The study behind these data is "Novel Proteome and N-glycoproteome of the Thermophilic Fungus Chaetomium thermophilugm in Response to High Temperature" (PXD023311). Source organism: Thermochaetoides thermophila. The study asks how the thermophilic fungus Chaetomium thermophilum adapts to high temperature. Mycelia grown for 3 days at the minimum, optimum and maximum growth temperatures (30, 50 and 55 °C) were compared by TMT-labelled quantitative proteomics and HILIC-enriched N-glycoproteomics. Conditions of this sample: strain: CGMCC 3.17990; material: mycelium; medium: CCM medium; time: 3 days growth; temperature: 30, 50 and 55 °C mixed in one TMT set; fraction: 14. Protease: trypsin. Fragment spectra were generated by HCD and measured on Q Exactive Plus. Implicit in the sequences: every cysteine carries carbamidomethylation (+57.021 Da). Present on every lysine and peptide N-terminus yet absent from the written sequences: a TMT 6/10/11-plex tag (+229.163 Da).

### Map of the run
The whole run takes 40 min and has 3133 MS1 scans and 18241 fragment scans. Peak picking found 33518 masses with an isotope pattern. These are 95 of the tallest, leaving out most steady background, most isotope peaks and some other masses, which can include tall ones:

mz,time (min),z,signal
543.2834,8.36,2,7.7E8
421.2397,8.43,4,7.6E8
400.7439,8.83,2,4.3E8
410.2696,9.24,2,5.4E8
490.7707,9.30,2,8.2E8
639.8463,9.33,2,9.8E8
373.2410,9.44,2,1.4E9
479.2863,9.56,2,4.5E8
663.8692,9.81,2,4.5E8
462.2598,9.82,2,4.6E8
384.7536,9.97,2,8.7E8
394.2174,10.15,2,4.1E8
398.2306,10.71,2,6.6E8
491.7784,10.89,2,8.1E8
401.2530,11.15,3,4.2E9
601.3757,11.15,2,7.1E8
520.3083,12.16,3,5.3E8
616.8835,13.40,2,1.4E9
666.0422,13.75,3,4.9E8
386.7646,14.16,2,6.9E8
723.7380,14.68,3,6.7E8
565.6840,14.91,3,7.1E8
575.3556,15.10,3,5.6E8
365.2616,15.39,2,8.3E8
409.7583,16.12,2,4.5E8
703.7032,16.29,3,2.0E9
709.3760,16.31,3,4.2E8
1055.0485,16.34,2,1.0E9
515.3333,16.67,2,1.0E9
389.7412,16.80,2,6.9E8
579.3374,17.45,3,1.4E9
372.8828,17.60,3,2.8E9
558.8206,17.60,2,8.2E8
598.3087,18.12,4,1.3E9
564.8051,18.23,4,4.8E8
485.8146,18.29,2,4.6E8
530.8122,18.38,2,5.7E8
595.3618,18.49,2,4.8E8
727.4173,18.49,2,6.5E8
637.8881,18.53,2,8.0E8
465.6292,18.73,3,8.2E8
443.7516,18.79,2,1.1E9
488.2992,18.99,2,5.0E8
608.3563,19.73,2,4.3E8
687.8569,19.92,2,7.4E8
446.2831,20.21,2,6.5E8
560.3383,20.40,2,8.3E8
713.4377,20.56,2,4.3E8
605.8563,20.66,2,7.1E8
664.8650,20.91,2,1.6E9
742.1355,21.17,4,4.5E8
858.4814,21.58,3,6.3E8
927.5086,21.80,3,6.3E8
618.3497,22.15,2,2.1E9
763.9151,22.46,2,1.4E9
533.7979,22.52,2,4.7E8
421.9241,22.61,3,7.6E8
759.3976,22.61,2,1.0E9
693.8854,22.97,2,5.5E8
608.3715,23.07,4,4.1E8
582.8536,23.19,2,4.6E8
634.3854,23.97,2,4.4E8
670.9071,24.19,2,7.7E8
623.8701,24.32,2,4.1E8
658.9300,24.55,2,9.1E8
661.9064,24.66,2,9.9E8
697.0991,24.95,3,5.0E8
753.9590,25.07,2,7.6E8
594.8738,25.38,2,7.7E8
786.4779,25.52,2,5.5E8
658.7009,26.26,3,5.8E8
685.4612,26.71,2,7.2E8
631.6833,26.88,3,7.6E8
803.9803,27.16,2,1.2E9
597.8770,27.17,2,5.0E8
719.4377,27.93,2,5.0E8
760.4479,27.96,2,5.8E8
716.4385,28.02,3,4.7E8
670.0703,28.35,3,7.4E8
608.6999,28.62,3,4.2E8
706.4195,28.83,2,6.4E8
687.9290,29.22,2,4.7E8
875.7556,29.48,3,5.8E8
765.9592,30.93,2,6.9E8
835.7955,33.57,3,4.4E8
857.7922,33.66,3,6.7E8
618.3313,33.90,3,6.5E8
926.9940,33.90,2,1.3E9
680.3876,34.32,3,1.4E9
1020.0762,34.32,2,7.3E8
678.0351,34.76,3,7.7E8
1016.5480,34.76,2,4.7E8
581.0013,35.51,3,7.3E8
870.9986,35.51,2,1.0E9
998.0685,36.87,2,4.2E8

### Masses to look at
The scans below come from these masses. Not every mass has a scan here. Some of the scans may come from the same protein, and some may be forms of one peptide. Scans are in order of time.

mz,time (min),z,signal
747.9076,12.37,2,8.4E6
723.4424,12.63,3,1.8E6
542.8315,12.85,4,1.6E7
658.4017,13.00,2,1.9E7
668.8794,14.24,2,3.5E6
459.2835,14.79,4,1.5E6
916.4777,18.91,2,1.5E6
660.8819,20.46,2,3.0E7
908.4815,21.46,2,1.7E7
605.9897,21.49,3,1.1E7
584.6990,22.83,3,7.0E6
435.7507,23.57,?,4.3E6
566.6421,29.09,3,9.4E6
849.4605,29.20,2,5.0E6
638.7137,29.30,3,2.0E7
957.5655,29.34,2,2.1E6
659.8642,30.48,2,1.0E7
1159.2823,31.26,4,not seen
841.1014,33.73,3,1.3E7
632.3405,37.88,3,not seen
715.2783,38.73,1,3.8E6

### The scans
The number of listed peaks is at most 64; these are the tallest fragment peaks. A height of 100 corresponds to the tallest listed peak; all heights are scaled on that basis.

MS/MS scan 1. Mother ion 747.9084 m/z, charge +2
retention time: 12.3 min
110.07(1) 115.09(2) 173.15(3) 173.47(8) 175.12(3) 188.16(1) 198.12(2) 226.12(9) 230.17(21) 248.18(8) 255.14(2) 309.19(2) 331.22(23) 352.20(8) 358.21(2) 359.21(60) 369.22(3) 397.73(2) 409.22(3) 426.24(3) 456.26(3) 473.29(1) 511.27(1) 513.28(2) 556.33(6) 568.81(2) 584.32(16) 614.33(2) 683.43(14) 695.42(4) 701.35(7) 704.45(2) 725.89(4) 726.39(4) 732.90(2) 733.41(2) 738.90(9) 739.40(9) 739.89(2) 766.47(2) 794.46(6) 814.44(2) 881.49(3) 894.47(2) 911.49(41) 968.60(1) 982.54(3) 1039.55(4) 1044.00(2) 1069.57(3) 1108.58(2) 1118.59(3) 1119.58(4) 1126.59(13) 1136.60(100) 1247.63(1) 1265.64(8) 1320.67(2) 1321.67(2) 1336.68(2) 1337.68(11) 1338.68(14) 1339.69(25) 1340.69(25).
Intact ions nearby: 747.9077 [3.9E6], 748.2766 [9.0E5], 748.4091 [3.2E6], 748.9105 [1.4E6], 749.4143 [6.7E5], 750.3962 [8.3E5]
Interpretation: EPQPISTSGPPR
Confidence: 99%
Explained peaks:
| m/z | ion |
|---|---|
| 175.12 | y(1) |
| 198.12 | PQ-CO internal |
| 226.12 | PQ internal |
| 230.17 | cleaved tag |
| 255.14 | y(2)-NH3 |
| 331.22 | a(1) |
| 352.20 | y(3)-NH3 |
| 359.21 | b(1) |
| 369.22 | y(3) |
| 409.22 | y(4)-NH3 |
| 426.24 | y(4) |
| 456.26 | b(2) |
| 511.27 | y(10)-H2O 2+ |
| 513.28 | y(5) |
| 556.33 | a(3) |
| 568.81 | y(11) 2+ |
| 584.32 | b(3) |
| 614.33 | y(6) |
| 701.35 | y(7) |
| 738.90 | precursor-H2O 2+ |
| 739.40 | precursor-H2O 2+ iso1 |
| 766.47 | a(5) |
| 794.46 | b(5) |
| 814.44 | y(8) |
| 881.49 | b(6) |
| 894.47 | y(9)-NH3 |
| 911.49 | y(9) |
| 982.54 | b(7) |
| 1039.55 | y(10) |
| 1069.57 | b(8) |
| 1108.58 | b(9)-H2O |
| 1118.59 | y(11)-H2O |
| 1119.58 | y(11)-NH3 |
| 1126.59 | b(9) |
| 1136.60 | y(11) |

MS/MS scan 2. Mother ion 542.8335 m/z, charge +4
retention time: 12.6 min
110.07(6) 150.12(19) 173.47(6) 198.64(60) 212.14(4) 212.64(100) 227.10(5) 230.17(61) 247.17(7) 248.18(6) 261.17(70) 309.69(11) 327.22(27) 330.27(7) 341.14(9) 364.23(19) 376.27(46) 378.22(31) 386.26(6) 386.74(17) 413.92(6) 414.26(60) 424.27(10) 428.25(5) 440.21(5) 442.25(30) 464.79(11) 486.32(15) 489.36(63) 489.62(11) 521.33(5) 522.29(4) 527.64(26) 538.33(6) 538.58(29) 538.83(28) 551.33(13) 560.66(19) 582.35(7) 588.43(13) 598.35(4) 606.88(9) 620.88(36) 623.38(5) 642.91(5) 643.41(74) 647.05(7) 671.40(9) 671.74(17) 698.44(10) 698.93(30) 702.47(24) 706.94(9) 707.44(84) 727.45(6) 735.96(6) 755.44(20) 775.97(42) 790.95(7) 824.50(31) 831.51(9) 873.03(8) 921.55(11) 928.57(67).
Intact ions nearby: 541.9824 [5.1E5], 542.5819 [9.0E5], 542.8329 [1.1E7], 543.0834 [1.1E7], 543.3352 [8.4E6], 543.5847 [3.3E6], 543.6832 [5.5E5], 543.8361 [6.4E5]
Interpretation: PPPPHQKPENVLK
Confidence: 99%
Explained peaks:
| m/z | ion |
|---|---|
| 110.07 | immonium H |
| 227.10 | PE internal |
| 230.17 | cleaved tag |
| 327.22 | b(1) |
| 341.14 | PEN internal |
| 376.27 | y(1) |
| 378.22 | b(5) 2+ |
| 414.26 | b(7) 3+ |
| 424.27 | b(2) |
| 440.21 | PENV internal |
| 442.25 | b(6) 2+ |
| 464.79 | y(6) 2+ |
| 486.32 | QK internal |
| 489.36 | y(2) |
| 489.62 | b(9) 3+ |
| 521.33 | b(3) |
| 527.64 | b(10) 3+ |
| 538.33 | precursor-H2O 4+ |
| 538.58 | precursor-NH3 4+ |
| 538.83 | precursor-NH3 4+ iso1 |
| 560.66 | b(11) 3+ |
| 582.35 | y(11) 3+ |
| 588.43 | y(3) |
| 598.35 | b(12) 3+ |
| 620.88 | b(7) 2+ |
| 623.38 | HQK internal |
| 643.41 | y(7) 2+ |
| 698.44 | y(8)-H2O 2+ |
| 698.93 | y(8)-NH3 2+ |
| 702.47 | y(4) |
| 707.44 | y(8) 2+ |
| 727.45 | a(5) |
| 755.44 | b(5) |
| 775.97 | y(9) 2+ |
| 790.95 | b(10) 2+ |
| 824.50 | y(10) 2+ |
| 831.51 | y(5) |
| 873.03 | y(11) 2+ |
| 921.55 | y(12) 2+ |
| 928.57 | y(6) |

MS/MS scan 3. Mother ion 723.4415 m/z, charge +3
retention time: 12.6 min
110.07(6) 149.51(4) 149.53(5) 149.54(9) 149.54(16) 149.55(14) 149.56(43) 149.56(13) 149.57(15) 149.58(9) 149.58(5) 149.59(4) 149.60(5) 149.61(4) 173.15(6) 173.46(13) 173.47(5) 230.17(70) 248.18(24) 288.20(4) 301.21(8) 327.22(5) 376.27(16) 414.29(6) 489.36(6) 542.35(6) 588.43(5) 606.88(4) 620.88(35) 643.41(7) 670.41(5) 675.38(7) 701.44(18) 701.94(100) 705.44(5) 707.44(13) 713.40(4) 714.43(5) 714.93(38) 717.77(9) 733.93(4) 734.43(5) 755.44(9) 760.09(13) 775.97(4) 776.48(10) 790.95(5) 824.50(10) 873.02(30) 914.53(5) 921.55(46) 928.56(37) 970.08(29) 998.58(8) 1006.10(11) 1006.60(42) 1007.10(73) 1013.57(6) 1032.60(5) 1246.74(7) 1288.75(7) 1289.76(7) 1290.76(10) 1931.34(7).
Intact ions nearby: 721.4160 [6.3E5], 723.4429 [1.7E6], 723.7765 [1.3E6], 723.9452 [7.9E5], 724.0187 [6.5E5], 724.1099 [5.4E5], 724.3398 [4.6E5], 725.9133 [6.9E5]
Same neutral mass as scan 2, in a different charge state and at about the same time. Shared peaks include that scan's y(3), y(6), y(7) 2+, y(8) 2+, y(9) 2+, y(10) 2+, y(11) 2+ and y(12) 2+.
Interpretation: PPPPHQKPENVLK
Confidence: 99%
Explained peaks:
| m/z | ion |
|---|---|
| 110.07 | immonium H |
| 230.17 | cleaved tag |
| 327.22 | b(1) |
| 376.27 | y(1) |
| 489.36 | y(2) |
| 588.43 | y(3) |
| 620.88 | b(7) 2+ |
| 643.41 | y(7) 2+ |
| 707.44 | y(8) 2+ |
| 717.77 | precursor-NH3 3+ |
| 733.93 | b(9) 2+ |
| 734.43 | b(9) 2+ iso1 |
| 755.44 | b(5) |
| 775.97 | y(9) 2+ |
| 790.95 | b(10) 2+ |
| 824.50 | y(10) 2+ |
| 873.02 | y(11) 2+ |
| 914.53 | PPPHQK internal |
| 921.55 | y(12) 2+ |
| 928.56 | y(6) |

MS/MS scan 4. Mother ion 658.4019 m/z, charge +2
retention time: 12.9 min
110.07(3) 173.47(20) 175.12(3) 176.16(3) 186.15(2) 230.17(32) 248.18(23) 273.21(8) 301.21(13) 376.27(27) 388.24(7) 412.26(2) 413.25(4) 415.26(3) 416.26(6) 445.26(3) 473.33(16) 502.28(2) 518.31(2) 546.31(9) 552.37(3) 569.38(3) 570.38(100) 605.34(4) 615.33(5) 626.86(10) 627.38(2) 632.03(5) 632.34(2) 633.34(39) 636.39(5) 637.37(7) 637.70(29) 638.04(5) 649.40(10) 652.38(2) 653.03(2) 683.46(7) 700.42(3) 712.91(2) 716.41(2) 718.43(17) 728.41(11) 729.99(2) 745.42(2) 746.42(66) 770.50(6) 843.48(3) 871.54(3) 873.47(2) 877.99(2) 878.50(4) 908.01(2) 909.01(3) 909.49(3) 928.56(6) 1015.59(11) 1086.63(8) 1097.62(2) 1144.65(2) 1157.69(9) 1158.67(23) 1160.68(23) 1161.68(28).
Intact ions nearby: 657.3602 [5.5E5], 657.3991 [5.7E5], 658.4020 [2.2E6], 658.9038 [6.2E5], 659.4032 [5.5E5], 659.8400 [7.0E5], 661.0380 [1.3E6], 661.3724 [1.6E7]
Interpretation: AASSVTPPK
Confidence: 35%
Other contenders: ASASVTPPK [30%]; another sequence or form [35%]
The order of two neighbouring residues is in doubt.
Explained peaks, assuming the first:
| m/z | ion |
|---|---|
| 230.17 | cleaved tag |
| 273.21 | a(1) |
| 301.21 | b(1) |
| 376.27 | y(1) |
| 473.33 | y(2) |
| 518.31 | a(4) |
| 546.31 | b(4) |
| 552.37 | y(3)-H2O |
| 570.38 | y(3) |
| 649.40 | precursor-H2O 2+ |
| 718.43 | a(6) |
| 728.41 | b(6)-H2O |
| 746.42 | b(6) |
| 770.50 | y(5) |
| 843.48 | b(7) |
| 1015.59 | y(8) |

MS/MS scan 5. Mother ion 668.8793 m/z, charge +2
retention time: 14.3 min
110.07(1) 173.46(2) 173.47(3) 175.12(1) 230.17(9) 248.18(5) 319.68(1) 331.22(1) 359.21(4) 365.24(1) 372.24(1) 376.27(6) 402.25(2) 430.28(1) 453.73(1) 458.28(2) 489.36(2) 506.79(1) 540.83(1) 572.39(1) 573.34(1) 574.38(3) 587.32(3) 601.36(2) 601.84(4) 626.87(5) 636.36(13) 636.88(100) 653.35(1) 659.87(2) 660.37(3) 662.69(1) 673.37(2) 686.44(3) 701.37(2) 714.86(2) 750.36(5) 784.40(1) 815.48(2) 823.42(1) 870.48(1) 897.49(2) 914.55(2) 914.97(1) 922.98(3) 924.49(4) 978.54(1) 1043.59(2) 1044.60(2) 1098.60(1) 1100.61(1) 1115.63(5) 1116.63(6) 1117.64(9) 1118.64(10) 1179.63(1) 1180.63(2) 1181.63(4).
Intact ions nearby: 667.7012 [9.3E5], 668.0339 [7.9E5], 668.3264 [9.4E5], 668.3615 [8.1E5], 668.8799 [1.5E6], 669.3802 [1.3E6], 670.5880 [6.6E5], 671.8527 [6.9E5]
Interpretation: EVENM[Oxidation]LK
Confidence: 90%
Explained peaks:
| m/z | ion |
|---|---|
| 230.17 | cleaved tag |
| 331.22 | a(1) |
| 359.21 | b(1) |
| 376.27 | y(1) |
| 430.28 | a(2) |
| 458.28 | b(2) |
| 489.36 | y(2) |
| 572.39 | y(3)-CH4SO |
| 587.32 | b(3) |
| 636.88 | precursor-CH4SO 2+ |
| 659.87 | precursor-H2O 2+ |
| 660.37 | precursor-NH3 2+ |
| 673.37 | a(4) |
| 686.44 | y(4)-CH4SO |
| 701.37 | b(4) |
| 784.40 | b(5)-CH4SO |
| 815.48 | y(5)-CH4SO |
| 897.49 | b(6)-CH4SO |
| 914.55 | y(6)-CH4SO |
| 978.54 | y(6) |

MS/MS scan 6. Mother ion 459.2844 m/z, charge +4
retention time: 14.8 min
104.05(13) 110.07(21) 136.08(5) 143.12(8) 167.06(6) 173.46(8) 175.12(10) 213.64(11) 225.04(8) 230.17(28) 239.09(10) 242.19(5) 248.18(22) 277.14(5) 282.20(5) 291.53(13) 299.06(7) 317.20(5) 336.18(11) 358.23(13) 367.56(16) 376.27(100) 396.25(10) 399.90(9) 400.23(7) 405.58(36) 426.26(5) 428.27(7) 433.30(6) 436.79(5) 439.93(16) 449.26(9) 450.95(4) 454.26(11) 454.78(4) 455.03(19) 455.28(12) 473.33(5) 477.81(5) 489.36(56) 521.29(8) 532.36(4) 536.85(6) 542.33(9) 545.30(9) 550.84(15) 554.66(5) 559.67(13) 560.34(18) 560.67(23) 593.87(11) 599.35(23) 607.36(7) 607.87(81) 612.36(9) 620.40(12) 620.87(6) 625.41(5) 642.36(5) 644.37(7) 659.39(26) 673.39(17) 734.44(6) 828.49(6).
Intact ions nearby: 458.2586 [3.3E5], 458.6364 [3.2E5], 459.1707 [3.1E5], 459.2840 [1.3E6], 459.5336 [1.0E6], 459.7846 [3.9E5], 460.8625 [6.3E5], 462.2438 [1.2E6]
Interpretation: RKEVENMLK
Confidence: 70%
Other contenders: another sequence or form [30%]
Explained peaks:
| m/z | ion |
|---|---|
| 104.05 | immonium M |
| 230.17 | cleaved tag |
| 291.53 | b(3) 3+ |
| 367.56 | b(5) 3+ |
| 376.27 | y(1) |
| 405.58 | b(6) 3+ |
| 428.27 | b(3)-NH3 2+ |
| 436.79 | b(3) 2+ |
| 449.26 | b(7) 3+ |
| 454.78 | precursor-H2O 4+ |
| 455.03 | precursor-NH3 4+ |
| 455.28 | precursor-NH3 4+ iso1 |
| 477.81 | b(4)-NH3 2+ |
| 489.36 | y(2) |
| 542.33 | b(5)-NH3 2+ |
| 550.84 | b(5) 2+ |
| 599.35 | b(6)-NH3 2+ |
| 607.87 | b(6) 2+ |
| 620.40 | y(3) |
| 673.39 | b(7) 2+ |
| 734.44 | y(4) |

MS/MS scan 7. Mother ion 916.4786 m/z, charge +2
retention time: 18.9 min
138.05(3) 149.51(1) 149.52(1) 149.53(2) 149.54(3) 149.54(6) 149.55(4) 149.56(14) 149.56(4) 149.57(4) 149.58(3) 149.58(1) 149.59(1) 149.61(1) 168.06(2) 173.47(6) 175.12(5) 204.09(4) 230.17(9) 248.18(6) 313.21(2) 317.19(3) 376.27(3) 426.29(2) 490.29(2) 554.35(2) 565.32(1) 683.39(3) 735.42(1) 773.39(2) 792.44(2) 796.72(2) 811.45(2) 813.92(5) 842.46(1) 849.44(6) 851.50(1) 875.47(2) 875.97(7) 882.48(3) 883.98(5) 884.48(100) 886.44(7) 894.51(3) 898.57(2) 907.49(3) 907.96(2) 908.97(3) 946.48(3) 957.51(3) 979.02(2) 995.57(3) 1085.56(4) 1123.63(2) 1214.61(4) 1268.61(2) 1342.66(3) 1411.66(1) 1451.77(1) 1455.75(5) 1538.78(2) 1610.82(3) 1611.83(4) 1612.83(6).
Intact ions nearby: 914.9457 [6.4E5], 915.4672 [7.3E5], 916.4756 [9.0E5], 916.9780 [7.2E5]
Interpretation: M[Oxidation]LQEQALQQAEAAR
Confidence: 90%
Explained peaks:
| m/z | ion |
|---|---|
| 175.12 | y(1) |
| 230.17 | cleaved tag |
| 317.19 | y(3) |
| 426.29 | b(2)-CH4SO |
| 490.29 | b(2) |
| 554.35 | b(3)-CH4SO |
| 683.39 | b(4)-CH4SO |
| 773.39 | y(7) |
| 811.45 | b(5)-CH4SO |
| 882.48 | b(6)-CH4SO |
| 884.48 | precursor-CH4SO 2+ |
| 907.96 | precursor-NH3 2+ |
| 946.48 | b(6) |
| 957.51 | y(9) |
| 995.57 | b(7)-CH4SO |
| 1085.56 | y(10) |
| 1123.63 | b(8)-CH4SO |
| 1214.61 | y(11) |
| 1342.66 | y(12) |
| 1451.77 | b(11)-CH4SO |
| 1455.75 | y(13) |

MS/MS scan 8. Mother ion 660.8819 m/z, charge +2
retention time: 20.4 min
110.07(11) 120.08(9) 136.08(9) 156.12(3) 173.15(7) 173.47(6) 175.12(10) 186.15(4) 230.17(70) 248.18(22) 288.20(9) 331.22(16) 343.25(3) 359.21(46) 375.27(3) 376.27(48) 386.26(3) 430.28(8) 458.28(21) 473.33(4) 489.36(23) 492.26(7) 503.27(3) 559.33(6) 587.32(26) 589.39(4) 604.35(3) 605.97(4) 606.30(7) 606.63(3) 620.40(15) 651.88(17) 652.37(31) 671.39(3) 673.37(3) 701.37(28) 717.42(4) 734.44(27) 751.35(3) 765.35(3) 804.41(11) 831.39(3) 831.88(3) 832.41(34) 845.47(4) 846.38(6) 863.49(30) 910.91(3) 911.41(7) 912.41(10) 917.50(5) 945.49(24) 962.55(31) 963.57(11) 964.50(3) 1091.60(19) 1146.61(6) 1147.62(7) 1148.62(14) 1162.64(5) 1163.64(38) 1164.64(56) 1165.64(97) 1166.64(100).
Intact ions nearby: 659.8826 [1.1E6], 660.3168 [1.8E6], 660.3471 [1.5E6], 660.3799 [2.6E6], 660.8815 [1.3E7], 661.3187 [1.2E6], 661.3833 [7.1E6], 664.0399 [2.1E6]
Relative to scan 5, this peptide measures about 15.99 Da lighter. Shared peaks include that scan's b(1), b(2), b(3), b(4), y(1) and y(2). Shifted by that mass: that scan's y(6) to 962.55.
Interpretation: EVENMLK
Confidence: 99%
Explained peaks:
| m/z | ion |
|---|---|
| 230.17 | cleaved tag |
| 331.22 | a(1) |
| 359.21 | b(1) |
| 376.27 | y(1) |
| 430.28 | a(2) |
| 458.28 | b(2) |
| 489.36 | y(2) |
| 559.33 | a(3) |
| 587.32 | b(3) |
| 620.40 | y(3) |
| 651.88 | precursor-H2O 2+ |
| 652.37 | precursor-NH3 2+ |
| 673.37 | a(4) |
| 701.37 | b(4) |
| 717.42 | y(4)-NH3 |
| 734.44 | y(4) |
| 804.41 | a(5) |
| 832.41 | b(5) |
| 845.47 | y(5)-H2O |
| 863.49 | y(5) |
| 917.50 | a(6) |
| 945.49 | b(6) |
| 962.55 | y(6) |

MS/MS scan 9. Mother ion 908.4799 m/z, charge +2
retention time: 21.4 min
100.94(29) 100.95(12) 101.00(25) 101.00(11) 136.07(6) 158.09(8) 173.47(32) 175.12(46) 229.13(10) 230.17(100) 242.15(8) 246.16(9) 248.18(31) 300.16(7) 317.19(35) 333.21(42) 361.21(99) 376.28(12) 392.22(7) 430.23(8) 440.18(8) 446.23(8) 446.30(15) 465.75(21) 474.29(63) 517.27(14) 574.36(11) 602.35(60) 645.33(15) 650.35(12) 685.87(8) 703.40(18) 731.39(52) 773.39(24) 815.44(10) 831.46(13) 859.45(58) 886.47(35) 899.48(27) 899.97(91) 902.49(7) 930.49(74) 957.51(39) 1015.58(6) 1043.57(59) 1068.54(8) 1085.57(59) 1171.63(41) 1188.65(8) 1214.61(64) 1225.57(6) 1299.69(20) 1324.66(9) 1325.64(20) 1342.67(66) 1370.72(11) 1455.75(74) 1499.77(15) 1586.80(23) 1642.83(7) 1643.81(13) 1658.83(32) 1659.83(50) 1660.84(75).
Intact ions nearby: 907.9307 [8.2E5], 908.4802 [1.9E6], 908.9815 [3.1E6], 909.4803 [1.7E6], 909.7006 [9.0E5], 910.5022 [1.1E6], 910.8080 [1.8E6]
Against scan 7, this peptide measures about 16.00 Da lighter. Recurring here: scan 7's y(1), y(3), y(7), y(9), y(10), y(11), y(12) and y(13). Moved by the same mass: that scan's b(2) to 474.29, b(6) to 930.49.
Interpretation: MLQEQALQQAEAAR
Confidence: 99%
Explained peaks:
| m/z | ion |
|---|---|
| 158.09 | y(1)-NH3 |
| 175.12 | y(1) |
| 229.13 | y(2)-NH3 |
| 230.17 | cleaved tag |
| 242.15 | LQ internal |
| 246.16 | y(2) |
| 300.16 | y(3)-NH3 |
| 317.19 | y(3) |
| 333.21 | a(1) |
| 361.21 | b(1) |
| 446.23 | y(4) |
| 446.30 | a(2) |
| 474.29 | b(2) |
| 517.27 | y(5) |
| 574.36 | a(3) |
| 602.35 | b(3) |
| 645.33 | y(6) |
| 703.40 | a(4) |
| 731.39 | b(4) |
| 773.39 | y(7) |
| 831.46 | a(5) |
| 859.45 | b(5) |
| 886.47 | y(8) |
| 899.48 | precursor-H2O 2+ |
| 899.97 | precursor-NH3 2+ |
| 902.49 | a(6) |
| 930.49 | b(6) |
| 957.51 | y(9) |
| 1015.58 | a(7) |
| 1043.57 | b(7) |
| 1068.54 | y(10)-NH3 |
| 1085.57 | y(10) |
| 1171.63 | b(8) |
| 1214.61 | y(11) |
| 1299.69 | b(9) |
| 1324.66 | y(12)-H2O |
| 1325.64 | y(12)-NH3 |
| 1342.67 | y(12) |
| 1370.72 | b(10) |
| 1455.75 | y(13) |
| 1499.77 | b(11) |

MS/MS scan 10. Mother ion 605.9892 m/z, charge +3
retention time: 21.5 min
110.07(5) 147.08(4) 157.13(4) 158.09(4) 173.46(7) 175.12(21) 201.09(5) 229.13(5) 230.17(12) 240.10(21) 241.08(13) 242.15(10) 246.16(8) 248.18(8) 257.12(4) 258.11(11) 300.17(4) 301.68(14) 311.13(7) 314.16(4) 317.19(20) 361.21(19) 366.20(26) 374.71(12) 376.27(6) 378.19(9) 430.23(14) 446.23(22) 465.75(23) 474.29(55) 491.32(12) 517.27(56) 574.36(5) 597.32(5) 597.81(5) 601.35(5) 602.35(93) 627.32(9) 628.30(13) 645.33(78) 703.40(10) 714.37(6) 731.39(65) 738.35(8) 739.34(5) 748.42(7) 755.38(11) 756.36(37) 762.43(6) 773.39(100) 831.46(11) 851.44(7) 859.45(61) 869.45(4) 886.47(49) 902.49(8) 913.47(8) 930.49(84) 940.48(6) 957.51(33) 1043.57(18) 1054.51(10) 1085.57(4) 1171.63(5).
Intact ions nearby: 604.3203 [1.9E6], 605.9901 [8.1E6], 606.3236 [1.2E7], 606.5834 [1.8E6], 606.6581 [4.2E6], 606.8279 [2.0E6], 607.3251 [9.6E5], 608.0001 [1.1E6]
The same neutral mass as scan 9, in a different charge state and at about the same time. The peaks in common include that scan's y(3), y(4), y(5), y(6), y(7), y(8), y(9) and y(10).
Interpretation: MLQEQALQQAEAAR
Confidence: 99%
Explained peaks:
| m/z | ion |
|---|---|
| 158.09 | y(1)-NH3 |
| 175.12 | y(1) |
| 201.09 | AE internal |
| 229.13 | y(2)-NH3 |
| 230.17 | cleaved tag |
| 240.10 | QE-H2O internal |
| 242.15 | LQ internal |
| 246.16 | y(2) |
| 257.12 | QQ internal |
| 258.11 | QE internal |
| 300.17 | y(3)-NH3 |
| 314.16 | y(6)-H2O 2+ |
| 317.19 | y(3) |
| 361.21 | b(1) |
| 378.19 | y(7)-H2O 2+ |
| 446.23 | y(4) |
| 474.29 | b(2) |
| 517.27 | y(5) |
| 574.36 | a(3) |
| 602.35 | b(3) |
| 627.32 | y(6)-H2O |
| 628.30 | y(6)-NH3 |
| 645.33 | y(6) |
| 703.40 | a(4) |
| 714.37 | b(4)-NH3 |
| 731.39 | b(4) |
| 755.38 | y(7)-H2O |
| 756.36 | y(7)-NH3 |
| 773.39 | y(7) |
| 831.46 | a(5) |
| 859.45 | b(5) |
| 869.45 | y(8)-NH3 |
| 886.47 | y(8) |
| 902.49 | a(6) |
| 913.47 | b(6)-NH3 |
| 930.49 | b(6) |
| 940.48 | y(9)-NH3 |
| 957.51 | y(9) |
| 1043.57 | b(7) |
| 1085.57 | y(10) |
| 1171.63 | b(8) |

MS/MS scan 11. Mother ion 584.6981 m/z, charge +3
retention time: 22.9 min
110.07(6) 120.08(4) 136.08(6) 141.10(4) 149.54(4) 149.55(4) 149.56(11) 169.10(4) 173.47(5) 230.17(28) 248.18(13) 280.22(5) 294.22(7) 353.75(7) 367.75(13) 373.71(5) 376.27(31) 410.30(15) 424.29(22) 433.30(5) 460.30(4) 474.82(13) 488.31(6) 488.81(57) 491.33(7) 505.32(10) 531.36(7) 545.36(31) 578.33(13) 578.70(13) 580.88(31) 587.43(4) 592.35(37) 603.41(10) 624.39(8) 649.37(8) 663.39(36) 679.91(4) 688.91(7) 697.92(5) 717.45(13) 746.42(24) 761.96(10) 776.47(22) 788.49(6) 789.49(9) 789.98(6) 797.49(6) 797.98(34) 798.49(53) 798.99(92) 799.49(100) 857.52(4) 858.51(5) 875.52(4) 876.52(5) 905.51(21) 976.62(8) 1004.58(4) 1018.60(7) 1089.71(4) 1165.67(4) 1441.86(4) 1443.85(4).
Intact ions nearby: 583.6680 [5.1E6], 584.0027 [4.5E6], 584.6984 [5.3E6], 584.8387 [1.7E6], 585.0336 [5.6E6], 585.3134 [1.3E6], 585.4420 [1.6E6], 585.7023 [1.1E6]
Interpretation: KFIELASEK
Confidence: 99%
Explained peaks:
| m/z | ion |
|---|---|
| 120.08 | immonium F |
| 230.17 | cleaved tag |
| 294.22 | b(1) 2+ |
| 367.75 | b(2) 2+ |
| 376.27 | y(1) |
| 424.29 | b(3) 2+ |
| 488.81 | b(4) 2+ |
| 505.32 | y(2) |
| 545.36 | b(5) 2+ |
| 578.70 | precursor-H2O 3+ |
| 580.88 | b(6) 2+ |
| 587.43 | b(1) |
| 592.35 | y(3) |
| 624.39 | b(7) 2+ |
| 663.39 | y(4) |
| 679.91 | b(8)-H2O 2+ |
| 688.91 | b(8) 2+ |
| 776.47 | y(5) |
| 905.51 | y(6) |
| 976.62 | b(4) |
| 1018.60 | y(7) |
| 1089.71 | b(5) |
| 1165.67 | y(8) |
Looks chimeric with: FIINASQPASDK [z=3] - y(3) 578.33, b(3) 603.41, y(4) 649.37, b(4) 717.45, y(5) 746.42, b(5) 788.49, b(6) 875.52

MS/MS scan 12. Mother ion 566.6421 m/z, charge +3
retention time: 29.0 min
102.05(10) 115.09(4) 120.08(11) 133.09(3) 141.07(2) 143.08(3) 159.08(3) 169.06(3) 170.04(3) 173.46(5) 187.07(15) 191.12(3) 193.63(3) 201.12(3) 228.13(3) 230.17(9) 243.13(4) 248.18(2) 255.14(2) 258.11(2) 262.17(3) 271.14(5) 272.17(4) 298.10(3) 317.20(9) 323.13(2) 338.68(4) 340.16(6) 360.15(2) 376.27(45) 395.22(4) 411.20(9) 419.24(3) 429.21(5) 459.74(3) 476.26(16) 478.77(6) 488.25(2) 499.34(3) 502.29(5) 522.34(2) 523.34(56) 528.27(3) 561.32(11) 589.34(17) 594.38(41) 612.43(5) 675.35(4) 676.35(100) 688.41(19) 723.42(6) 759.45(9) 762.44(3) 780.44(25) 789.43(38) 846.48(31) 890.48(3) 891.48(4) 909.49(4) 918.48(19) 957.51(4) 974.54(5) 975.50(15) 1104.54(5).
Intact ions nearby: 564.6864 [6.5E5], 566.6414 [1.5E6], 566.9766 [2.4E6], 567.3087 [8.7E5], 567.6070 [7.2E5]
Interpretation: SPFDLEGEAFK
Confidence: 99%
Explained peaks:
| m/z | ion |
|---|---|
| 102.05 | immonium E |
| 120.08 | immonium F |
| 159.08 | EG-CO internal |
| 169.06 | EG-H2O internal |
| 187.07 | EG internal |
| 230.17 | cleaved tag |
| 243.13 | LE internal |
| 258.11 | GEA internal |
| 262.17 | y(2) 2+ |
| 317.20 | b(1) |
| 360.15 | PFD internal |
| 376.27 | y(1) |
| 523.34 | y(2) |
| 561.32 | b(3) |
| 594.38 | y(3) |
| 676.35 | b(4) |
| 723.42 | y(4) |
| 762.44 | y(5)-H2O |
| 780.44 | y(5) |
| 789.43 | b(5) |
| 890.48 | a(6) |
| 891.48 | y(6)-H2O |
| 909.49 | y(6) |
| 918.48 | b(6) |
| 975.50 | b(7) |
| 1104.54 | b(8) |

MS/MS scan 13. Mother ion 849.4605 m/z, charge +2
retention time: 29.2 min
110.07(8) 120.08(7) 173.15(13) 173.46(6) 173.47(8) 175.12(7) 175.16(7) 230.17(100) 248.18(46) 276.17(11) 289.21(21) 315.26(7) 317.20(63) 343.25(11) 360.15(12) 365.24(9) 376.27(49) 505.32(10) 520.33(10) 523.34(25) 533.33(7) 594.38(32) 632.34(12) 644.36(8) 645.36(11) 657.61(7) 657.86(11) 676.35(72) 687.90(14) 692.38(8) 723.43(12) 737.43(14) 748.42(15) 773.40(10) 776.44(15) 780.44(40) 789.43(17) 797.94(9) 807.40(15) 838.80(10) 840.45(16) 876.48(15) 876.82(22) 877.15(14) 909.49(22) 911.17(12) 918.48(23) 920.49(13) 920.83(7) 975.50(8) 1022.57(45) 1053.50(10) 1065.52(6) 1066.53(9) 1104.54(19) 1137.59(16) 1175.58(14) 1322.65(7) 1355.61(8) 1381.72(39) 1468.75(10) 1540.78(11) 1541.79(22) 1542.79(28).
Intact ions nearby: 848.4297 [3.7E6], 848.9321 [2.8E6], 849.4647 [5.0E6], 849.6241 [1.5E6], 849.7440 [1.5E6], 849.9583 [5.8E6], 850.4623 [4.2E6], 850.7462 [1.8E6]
The same neutral mass as scan 12, in a different charge state and at about the same time. Shared peaks include that scan's b(7), b(8), y(1), y(2), y(3), y(4), y(5) and y(6).
Interpretation: SPFDLEGEAFK
Confidence: 99%
Explained peaks:
| m/z | ion |
|---|---|
| 120.08 | immonium F |
| 230.17 | cleaved tag |
| 289.21 | a(1) |
| 317.20 | b(1) |
| 360.15 | PFD internal |
| 376.27 | y(1) |
| 523.34 | y(2) |
| 533.33 | a(3) |
| 594.38 | y(3) |
| 676.35 | b(4) |
| 723.43 | y(4) |
| 780.44 | y(5) |
| 789.43 | b(5) |
| 840.45 | precursor-H2O 2+ |
| 909.49 | y(6) |
| 918.48 | b(6) |
| 975.50 | b(7) |
| 1022.57 | y(7) |
| 1104.54 | b(8) |
| 1137.59 | y(8) |
| 1175.58 | b(9) |
| 1322.65 | b(10) |
| 1381.72 | y(10) |

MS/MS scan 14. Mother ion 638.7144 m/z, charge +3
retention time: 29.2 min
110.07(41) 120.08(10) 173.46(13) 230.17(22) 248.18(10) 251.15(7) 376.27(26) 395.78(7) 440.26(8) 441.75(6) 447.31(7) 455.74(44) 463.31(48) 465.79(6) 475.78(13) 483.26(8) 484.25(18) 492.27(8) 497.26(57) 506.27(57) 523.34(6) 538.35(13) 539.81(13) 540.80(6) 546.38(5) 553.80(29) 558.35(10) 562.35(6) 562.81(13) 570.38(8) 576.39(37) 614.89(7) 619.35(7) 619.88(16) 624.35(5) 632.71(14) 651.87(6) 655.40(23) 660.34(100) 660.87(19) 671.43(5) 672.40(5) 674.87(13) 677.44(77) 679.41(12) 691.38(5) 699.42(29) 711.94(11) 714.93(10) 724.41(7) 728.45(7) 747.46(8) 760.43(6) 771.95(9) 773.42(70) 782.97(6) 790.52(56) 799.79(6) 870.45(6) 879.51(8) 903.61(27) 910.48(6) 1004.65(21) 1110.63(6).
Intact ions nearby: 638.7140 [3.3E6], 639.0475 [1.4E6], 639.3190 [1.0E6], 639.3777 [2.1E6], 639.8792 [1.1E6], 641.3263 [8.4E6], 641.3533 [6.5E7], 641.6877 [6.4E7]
Interpretation: SVEDIHTLLTLSK
Confidence: 99%
Explained peaks:
| m/z | ion |
|---|---|
| 110.07 | immonium H |
| 230.17 | cleaved tag |
| 251.15 | IH internal |
| 376.27 | y(1) |
| 455.74 | b(6) 2+ |
| 463.31 | y(2) |
| 497.26 | b(7)-H2O 2+ |
| 506.27 | b(7) 2+ |
| 553.80 | b(8)-H2O 2+ |
| 562.81 | b(8) 2+ |
| 576.39 | y(3) |
| 619.35 | b(9) 2+ |
| 632.71 | precursor-H2O 3+ |
| 660.34 | b(4) |
| 660.87 | b(10)-H2O 2+ |
| 677.44 | y(4) |
| 773.42 | b(5) |
| 790.52 | y(5) |
| 903.61 | y(6) |
| 910.48 | b(6) |
| 1004.65 | y(7) |

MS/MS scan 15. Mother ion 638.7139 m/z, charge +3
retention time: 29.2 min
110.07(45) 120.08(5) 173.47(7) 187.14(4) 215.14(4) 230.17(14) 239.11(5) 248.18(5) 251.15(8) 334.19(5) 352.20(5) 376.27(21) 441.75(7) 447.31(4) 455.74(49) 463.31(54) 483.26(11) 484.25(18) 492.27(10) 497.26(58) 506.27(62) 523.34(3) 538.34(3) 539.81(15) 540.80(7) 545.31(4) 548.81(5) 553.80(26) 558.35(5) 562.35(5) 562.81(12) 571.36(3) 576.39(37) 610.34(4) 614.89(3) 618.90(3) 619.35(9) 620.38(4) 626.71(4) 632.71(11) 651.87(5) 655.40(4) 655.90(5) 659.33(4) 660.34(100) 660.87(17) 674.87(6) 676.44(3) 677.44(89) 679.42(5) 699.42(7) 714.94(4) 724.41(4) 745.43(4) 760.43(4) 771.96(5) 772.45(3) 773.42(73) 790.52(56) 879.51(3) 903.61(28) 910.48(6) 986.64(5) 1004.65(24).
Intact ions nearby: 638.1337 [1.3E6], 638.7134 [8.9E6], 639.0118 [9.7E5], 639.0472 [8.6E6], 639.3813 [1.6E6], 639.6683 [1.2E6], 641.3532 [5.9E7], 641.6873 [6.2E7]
Same precursor as scan 14 and at about the same time. The peaks in common include that scan's b(9) 2+, y(1), y(2), y(3), y(4), y(5), y(6) and y(7).
Interpretation: SVEDIHTLLTLSK
Confidence: 99%
Explained peaks:
| m/z | ion |
|---|---|
| 110.07 | immonium H |
| 187.14 | TL-CO internal |
| 215.14 | TL internal |
| 230.17 | cleaved tag |
| 239.11 | HT internal |
| 251.15 | IH internal |
| 334.19 | IHT-H2O internal |
| 352.20 | IHT internal |
| 376.27 | y(1) |
| 455.74 | b(6) 2+ |
| 463.31 | y(2) |
| 497.26 | b(7)-H2O 2+ |
| 506.27 | b(7) 2+ |
| 545.31 | b(3) |
| 553.80 | b(8)-H2O 2+ |
| 562.35 | y(8)-H2O 2+ |
| 562.81 | b(8) 2+ |
| 571.36 | y(8) 2+ |
| 576.39 | y(3) |
| 610.34 | b(9)-H2O 2+ |
| 618.90 | y(9)-H2O 2+ |
| 619.35 | b(9) 2+ |
| 632.71 | precursor-H2O 3+ |
| 660.34 | b(4) |
| 660.87 | b(10)-H2O 2+ |
| 677.44 | y(4) |
| 745.43 | a(5) |
| 773.42 | b(5) |
| 790.52 | y(5) |
| 903.61 | y(6) |
| 910.48 | b(6) |
| 986.64 | y(7)-H2O |
| 1004.65 | y(7) |

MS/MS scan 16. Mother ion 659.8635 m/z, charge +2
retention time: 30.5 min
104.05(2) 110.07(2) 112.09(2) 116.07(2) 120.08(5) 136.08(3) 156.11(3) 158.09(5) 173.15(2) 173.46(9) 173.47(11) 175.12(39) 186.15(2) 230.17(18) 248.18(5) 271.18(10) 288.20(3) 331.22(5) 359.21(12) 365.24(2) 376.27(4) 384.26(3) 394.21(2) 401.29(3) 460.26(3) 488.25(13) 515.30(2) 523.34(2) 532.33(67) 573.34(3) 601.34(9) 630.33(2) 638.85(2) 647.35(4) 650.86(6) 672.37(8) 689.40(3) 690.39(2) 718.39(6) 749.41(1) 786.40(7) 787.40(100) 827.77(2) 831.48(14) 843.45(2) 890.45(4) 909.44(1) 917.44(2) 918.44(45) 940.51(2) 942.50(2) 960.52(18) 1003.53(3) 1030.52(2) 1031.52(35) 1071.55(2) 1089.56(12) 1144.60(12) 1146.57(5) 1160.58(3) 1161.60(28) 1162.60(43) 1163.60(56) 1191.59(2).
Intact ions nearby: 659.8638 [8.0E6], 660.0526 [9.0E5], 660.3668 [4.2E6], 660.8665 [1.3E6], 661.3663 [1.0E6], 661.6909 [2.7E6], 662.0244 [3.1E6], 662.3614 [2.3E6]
Interpretation: EELADMLLR
Confidence: 99%
Explained peaks:
| m/z | ion |
|---|---|
| 104.05 | immonium M |
| 112.09 | immonium R-NH3 |
| 158.09 | y(1)-NH3 |
| 175.12 | y(1) |
| 230.17 | cleaved tag |
| 271.18 | y(2)-NH3 |
| 288.20 | y(2) |
| 331.22 | a(1) |
| 359.21 | b(1) |
| 384.26 | y(3)-NH3 |
| 401.29 | y(3) |
| 460.26 | a(2) |
| 488.25 | b(2) |
| 515.30 | y(4)-NH3 |
| 532.33 | y(4) |
| 573.34 | a(3) |
| 601.34 | b(3) |
| 630.33 | y(5)-NH3 |
| 647.35 | y(5) |
| 650.86 | precursor-H2O 2+ |
| 672.37 | b(4) |
| 718.39 | y(6) |
| 787.40 | b(5) |
| 831.48 | y(7) |
| 918.44 | b(6) |
| 942.50 | y(8)-H2O |
| 960.52 | y(8) |
| 1003.53 | a(7) |
| 1031.52 | b(7) |
| 1144.60 | b(8) |

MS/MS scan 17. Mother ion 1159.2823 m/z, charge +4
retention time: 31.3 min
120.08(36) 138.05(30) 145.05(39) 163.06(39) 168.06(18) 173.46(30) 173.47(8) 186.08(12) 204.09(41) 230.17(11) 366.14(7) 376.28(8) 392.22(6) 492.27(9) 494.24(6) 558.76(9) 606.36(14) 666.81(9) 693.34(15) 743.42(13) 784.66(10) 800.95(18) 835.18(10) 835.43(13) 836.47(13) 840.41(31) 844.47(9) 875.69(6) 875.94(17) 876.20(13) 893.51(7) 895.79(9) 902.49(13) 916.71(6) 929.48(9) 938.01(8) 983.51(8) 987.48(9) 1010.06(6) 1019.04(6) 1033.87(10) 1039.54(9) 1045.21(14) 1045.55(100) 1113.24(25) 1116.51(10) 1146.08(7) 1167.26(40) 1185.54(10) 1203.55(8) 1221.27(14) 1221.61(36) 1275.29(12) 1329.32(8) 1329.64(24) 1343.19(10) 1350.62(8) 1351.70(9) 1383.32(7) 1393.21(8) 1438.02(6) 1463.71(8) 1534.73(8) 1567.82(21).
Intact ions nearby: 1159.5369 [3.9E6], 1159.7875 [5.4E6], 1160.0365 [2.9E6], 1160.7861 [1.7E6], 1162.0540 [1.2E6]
Interpretation: no peptide assigned

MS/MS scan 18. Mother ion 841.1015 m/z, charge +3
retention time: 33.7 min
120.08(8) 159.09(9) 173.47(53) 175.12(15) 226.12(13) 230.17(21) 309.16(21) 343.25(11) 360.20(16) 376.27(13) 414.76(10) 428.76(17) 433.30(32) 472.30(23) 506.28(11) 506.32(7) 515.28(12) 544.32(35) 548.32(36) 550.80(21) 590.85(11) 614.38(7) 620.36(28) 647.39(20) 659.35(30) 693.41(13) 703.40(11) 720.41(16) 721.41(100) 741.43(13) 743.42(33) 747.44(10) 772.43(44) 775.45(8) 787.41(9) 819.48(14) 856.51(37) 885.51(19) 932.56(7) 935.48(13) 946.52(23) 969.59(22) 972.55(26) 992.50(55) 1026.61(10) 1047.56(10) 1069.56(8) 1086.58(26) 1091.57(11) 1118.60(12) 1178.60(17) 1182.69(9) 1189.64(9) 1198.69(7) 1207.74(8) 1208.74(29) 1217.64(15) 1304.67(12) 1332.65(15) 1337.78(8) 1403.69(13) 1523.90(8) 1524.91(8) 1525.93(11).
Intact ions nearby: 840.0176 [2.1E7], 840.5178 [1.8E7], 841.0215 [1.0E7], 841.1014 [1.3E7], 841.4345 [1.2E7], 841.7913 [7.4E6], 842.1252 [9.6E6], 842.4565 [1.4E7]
Interpretation: YINTPQTAADMNSILDALGQR
Confidence: 99%
Explained peaks:
| m/z | ion |
|---|---|
| 175.12 | y(1) |
| 230.17 | cleaved tag |
| 360.20 | y(3) |
| 506.32 | b(2) |
| 544.32 | y(5) |
| 620.36 | b(3) |
| 659.35 | y(6) |
| 693.41 | a(4) |
| 703.40 | b(4)-H2O |
| 721.41 | b(4) |
| 772.43 | y(7) |
| 885.51 | y(8) |
| 946.52 | b(6) |
| 972.55 | y(9) |
| 1047.56 | b(7) |
| 1069.56 | y(10)-NH3 |
| 1086.58 | y(10) |
| 1118.60 | b(8) |
| 1189.64 | b(9) |
| 1217.64 | y(11) |
| 1304.67 | b(10) |
| 1332.65 | y(12) |
| 1403.69 | y(13) |

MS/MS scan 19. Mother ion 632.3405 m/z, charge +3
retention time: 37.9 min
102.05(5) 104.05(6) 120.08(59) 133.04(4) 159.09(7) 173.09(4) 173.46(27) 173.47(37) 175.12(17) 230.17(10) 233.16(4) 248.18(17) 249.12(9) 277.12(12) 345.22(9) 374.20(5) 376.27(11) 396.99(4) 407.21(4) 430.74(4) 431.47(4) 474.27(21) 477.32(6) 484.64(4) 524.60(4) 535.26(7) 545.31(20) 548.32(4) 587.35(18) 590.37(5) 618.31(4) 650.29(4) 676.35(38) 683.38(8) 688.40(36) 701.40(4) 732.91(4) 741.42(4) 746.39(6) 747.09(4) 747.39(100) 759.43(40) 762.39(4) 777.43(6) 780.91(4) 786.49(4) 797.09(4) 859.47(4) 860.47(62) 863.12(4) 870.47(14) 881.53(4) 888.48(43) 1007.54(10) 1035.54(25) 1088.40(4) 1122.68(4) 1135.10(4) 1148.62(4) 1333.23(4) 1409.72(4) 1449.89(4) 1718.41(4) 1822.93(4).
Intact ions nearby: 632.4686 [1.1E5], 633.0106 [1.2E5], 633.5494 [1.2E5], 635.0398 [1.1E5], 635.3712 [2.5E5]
Interpretation: ESVMALFEATLEAVR
Confidence: 99%
Explained peaks:
| m/z | ion |
|---|---|
| 102.05 | immonium E |
| 104.05 | immonium M |
| 120.08 | immonium F |
| 173.09 | AT internal |
| 175.12 | y(1) |
| 230.17 | cleaved tag |
| 249.12 | FE-CO internal |
| 277.12 | FE internal |
| 345.22 | y(3) |
| 474.27 | y(4) |
| 545.31 | b(3) |
| 587.35 | y(5) |
| 676.35 | b(4) |
| 688.40 | y(6) |
| 741.42 | y(7)-H2O |
| 747.39 | b(5) |
| 759.43 | y(7) |
| 860.47 | b(6) |
| 870.47 | y(8)-H2O |
| 888.48 | y(8) |
| 1007.54 | b(7) |
| 1035.54 | y(9) |
| 1148.62 | y(10) |

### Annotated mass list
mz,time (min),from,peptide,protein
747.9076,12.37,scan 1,EPQPISTSGPPR,TIF32
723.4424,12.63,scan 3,PPPPHQKPENVLK,TIF32
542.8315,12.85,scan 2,PPPPHQKPENVLK,TIF32
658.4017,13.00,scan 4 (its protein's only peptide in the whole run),AASSVTPPK (only a guess),"DNA mismatch repair protein (G0SGP4), if the peptide is right (rests on one peptide)"
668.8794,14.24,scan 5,EVENM[Oxidation]LK,TIF32
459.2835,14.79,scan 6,RKEVENMLK (uncertain),"TIF32, if the peptide is right"
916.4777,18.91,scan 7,M[Oxidation]LQEQALQQAEAAR,TIF32
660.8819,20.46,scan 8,EVENMLK,TIF32
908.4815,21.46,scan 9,MLQEQALQQAEAAR,TIF32
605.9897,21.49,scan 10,MLQEQALQQAEAAR,TIF32
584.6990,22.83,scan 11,KFIELASEK,TIF32
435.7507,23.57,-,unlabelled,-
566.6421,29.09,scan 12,SPFDLEGEAFK,Peptidase S33 tripeptidyl aminopeptidase-like C-terminal domain-containing protein (G0S310)
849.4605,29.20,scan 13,SPFDLEGEAFK,Peptidase S33 tripeptidyl aminopeptidase-like C-terminal domain-containing protein (G0S310)
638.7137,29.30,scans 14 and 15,SVEDIHTLLTLSK,TIF32
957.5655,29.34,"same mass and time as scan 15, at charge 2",SVEDIHTLLTLSK,TIF32
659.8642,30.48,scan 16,EELADMLLR,Peptidase S33 tripeptidyl aminopeptidase-like C-terminal domain-containing protein (G0S310)
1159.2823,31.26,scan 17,unlabelled,-
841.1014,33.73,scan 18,YINTPQTAADMNSILDALGQR,Peptidase S33 tripeptidyl aminopeptidase-like C-terminal domain-containing protein (G0S310)
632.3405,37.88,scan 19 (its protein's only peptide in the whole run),ESVMALFEATLEAVR,RNA polymerase II transcription factor B 73 kDa subunit-like protein (G0RZ08) (rests on one peptide)
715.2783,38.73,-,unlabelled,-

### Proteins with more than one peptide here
- Scans 1, 2, 3, 5, 7, 8, 9, 10, 11, 14 and 15: 6 peptides of Eukaryotic translation initiation factor 3 subunit A (TIF32, G0SHB1, Chaetomium thermophilum). These scans cover residues 2-14, 94-102, 259-271, 630-643, 667-673 and 913-924 of its 1086 residues. Scan 6 may belong here too.
- Scans 12, 13, 16 and 18: 3 peptides of Peptidase S33 tripeptidyl aminopeptidase-like C-terminal domain-containing protein (CTHT_0019240, G0S310, Chaetomium thermophilum). These scans cover residues 202-222, 303-311 and 379-389 of its 572 residues.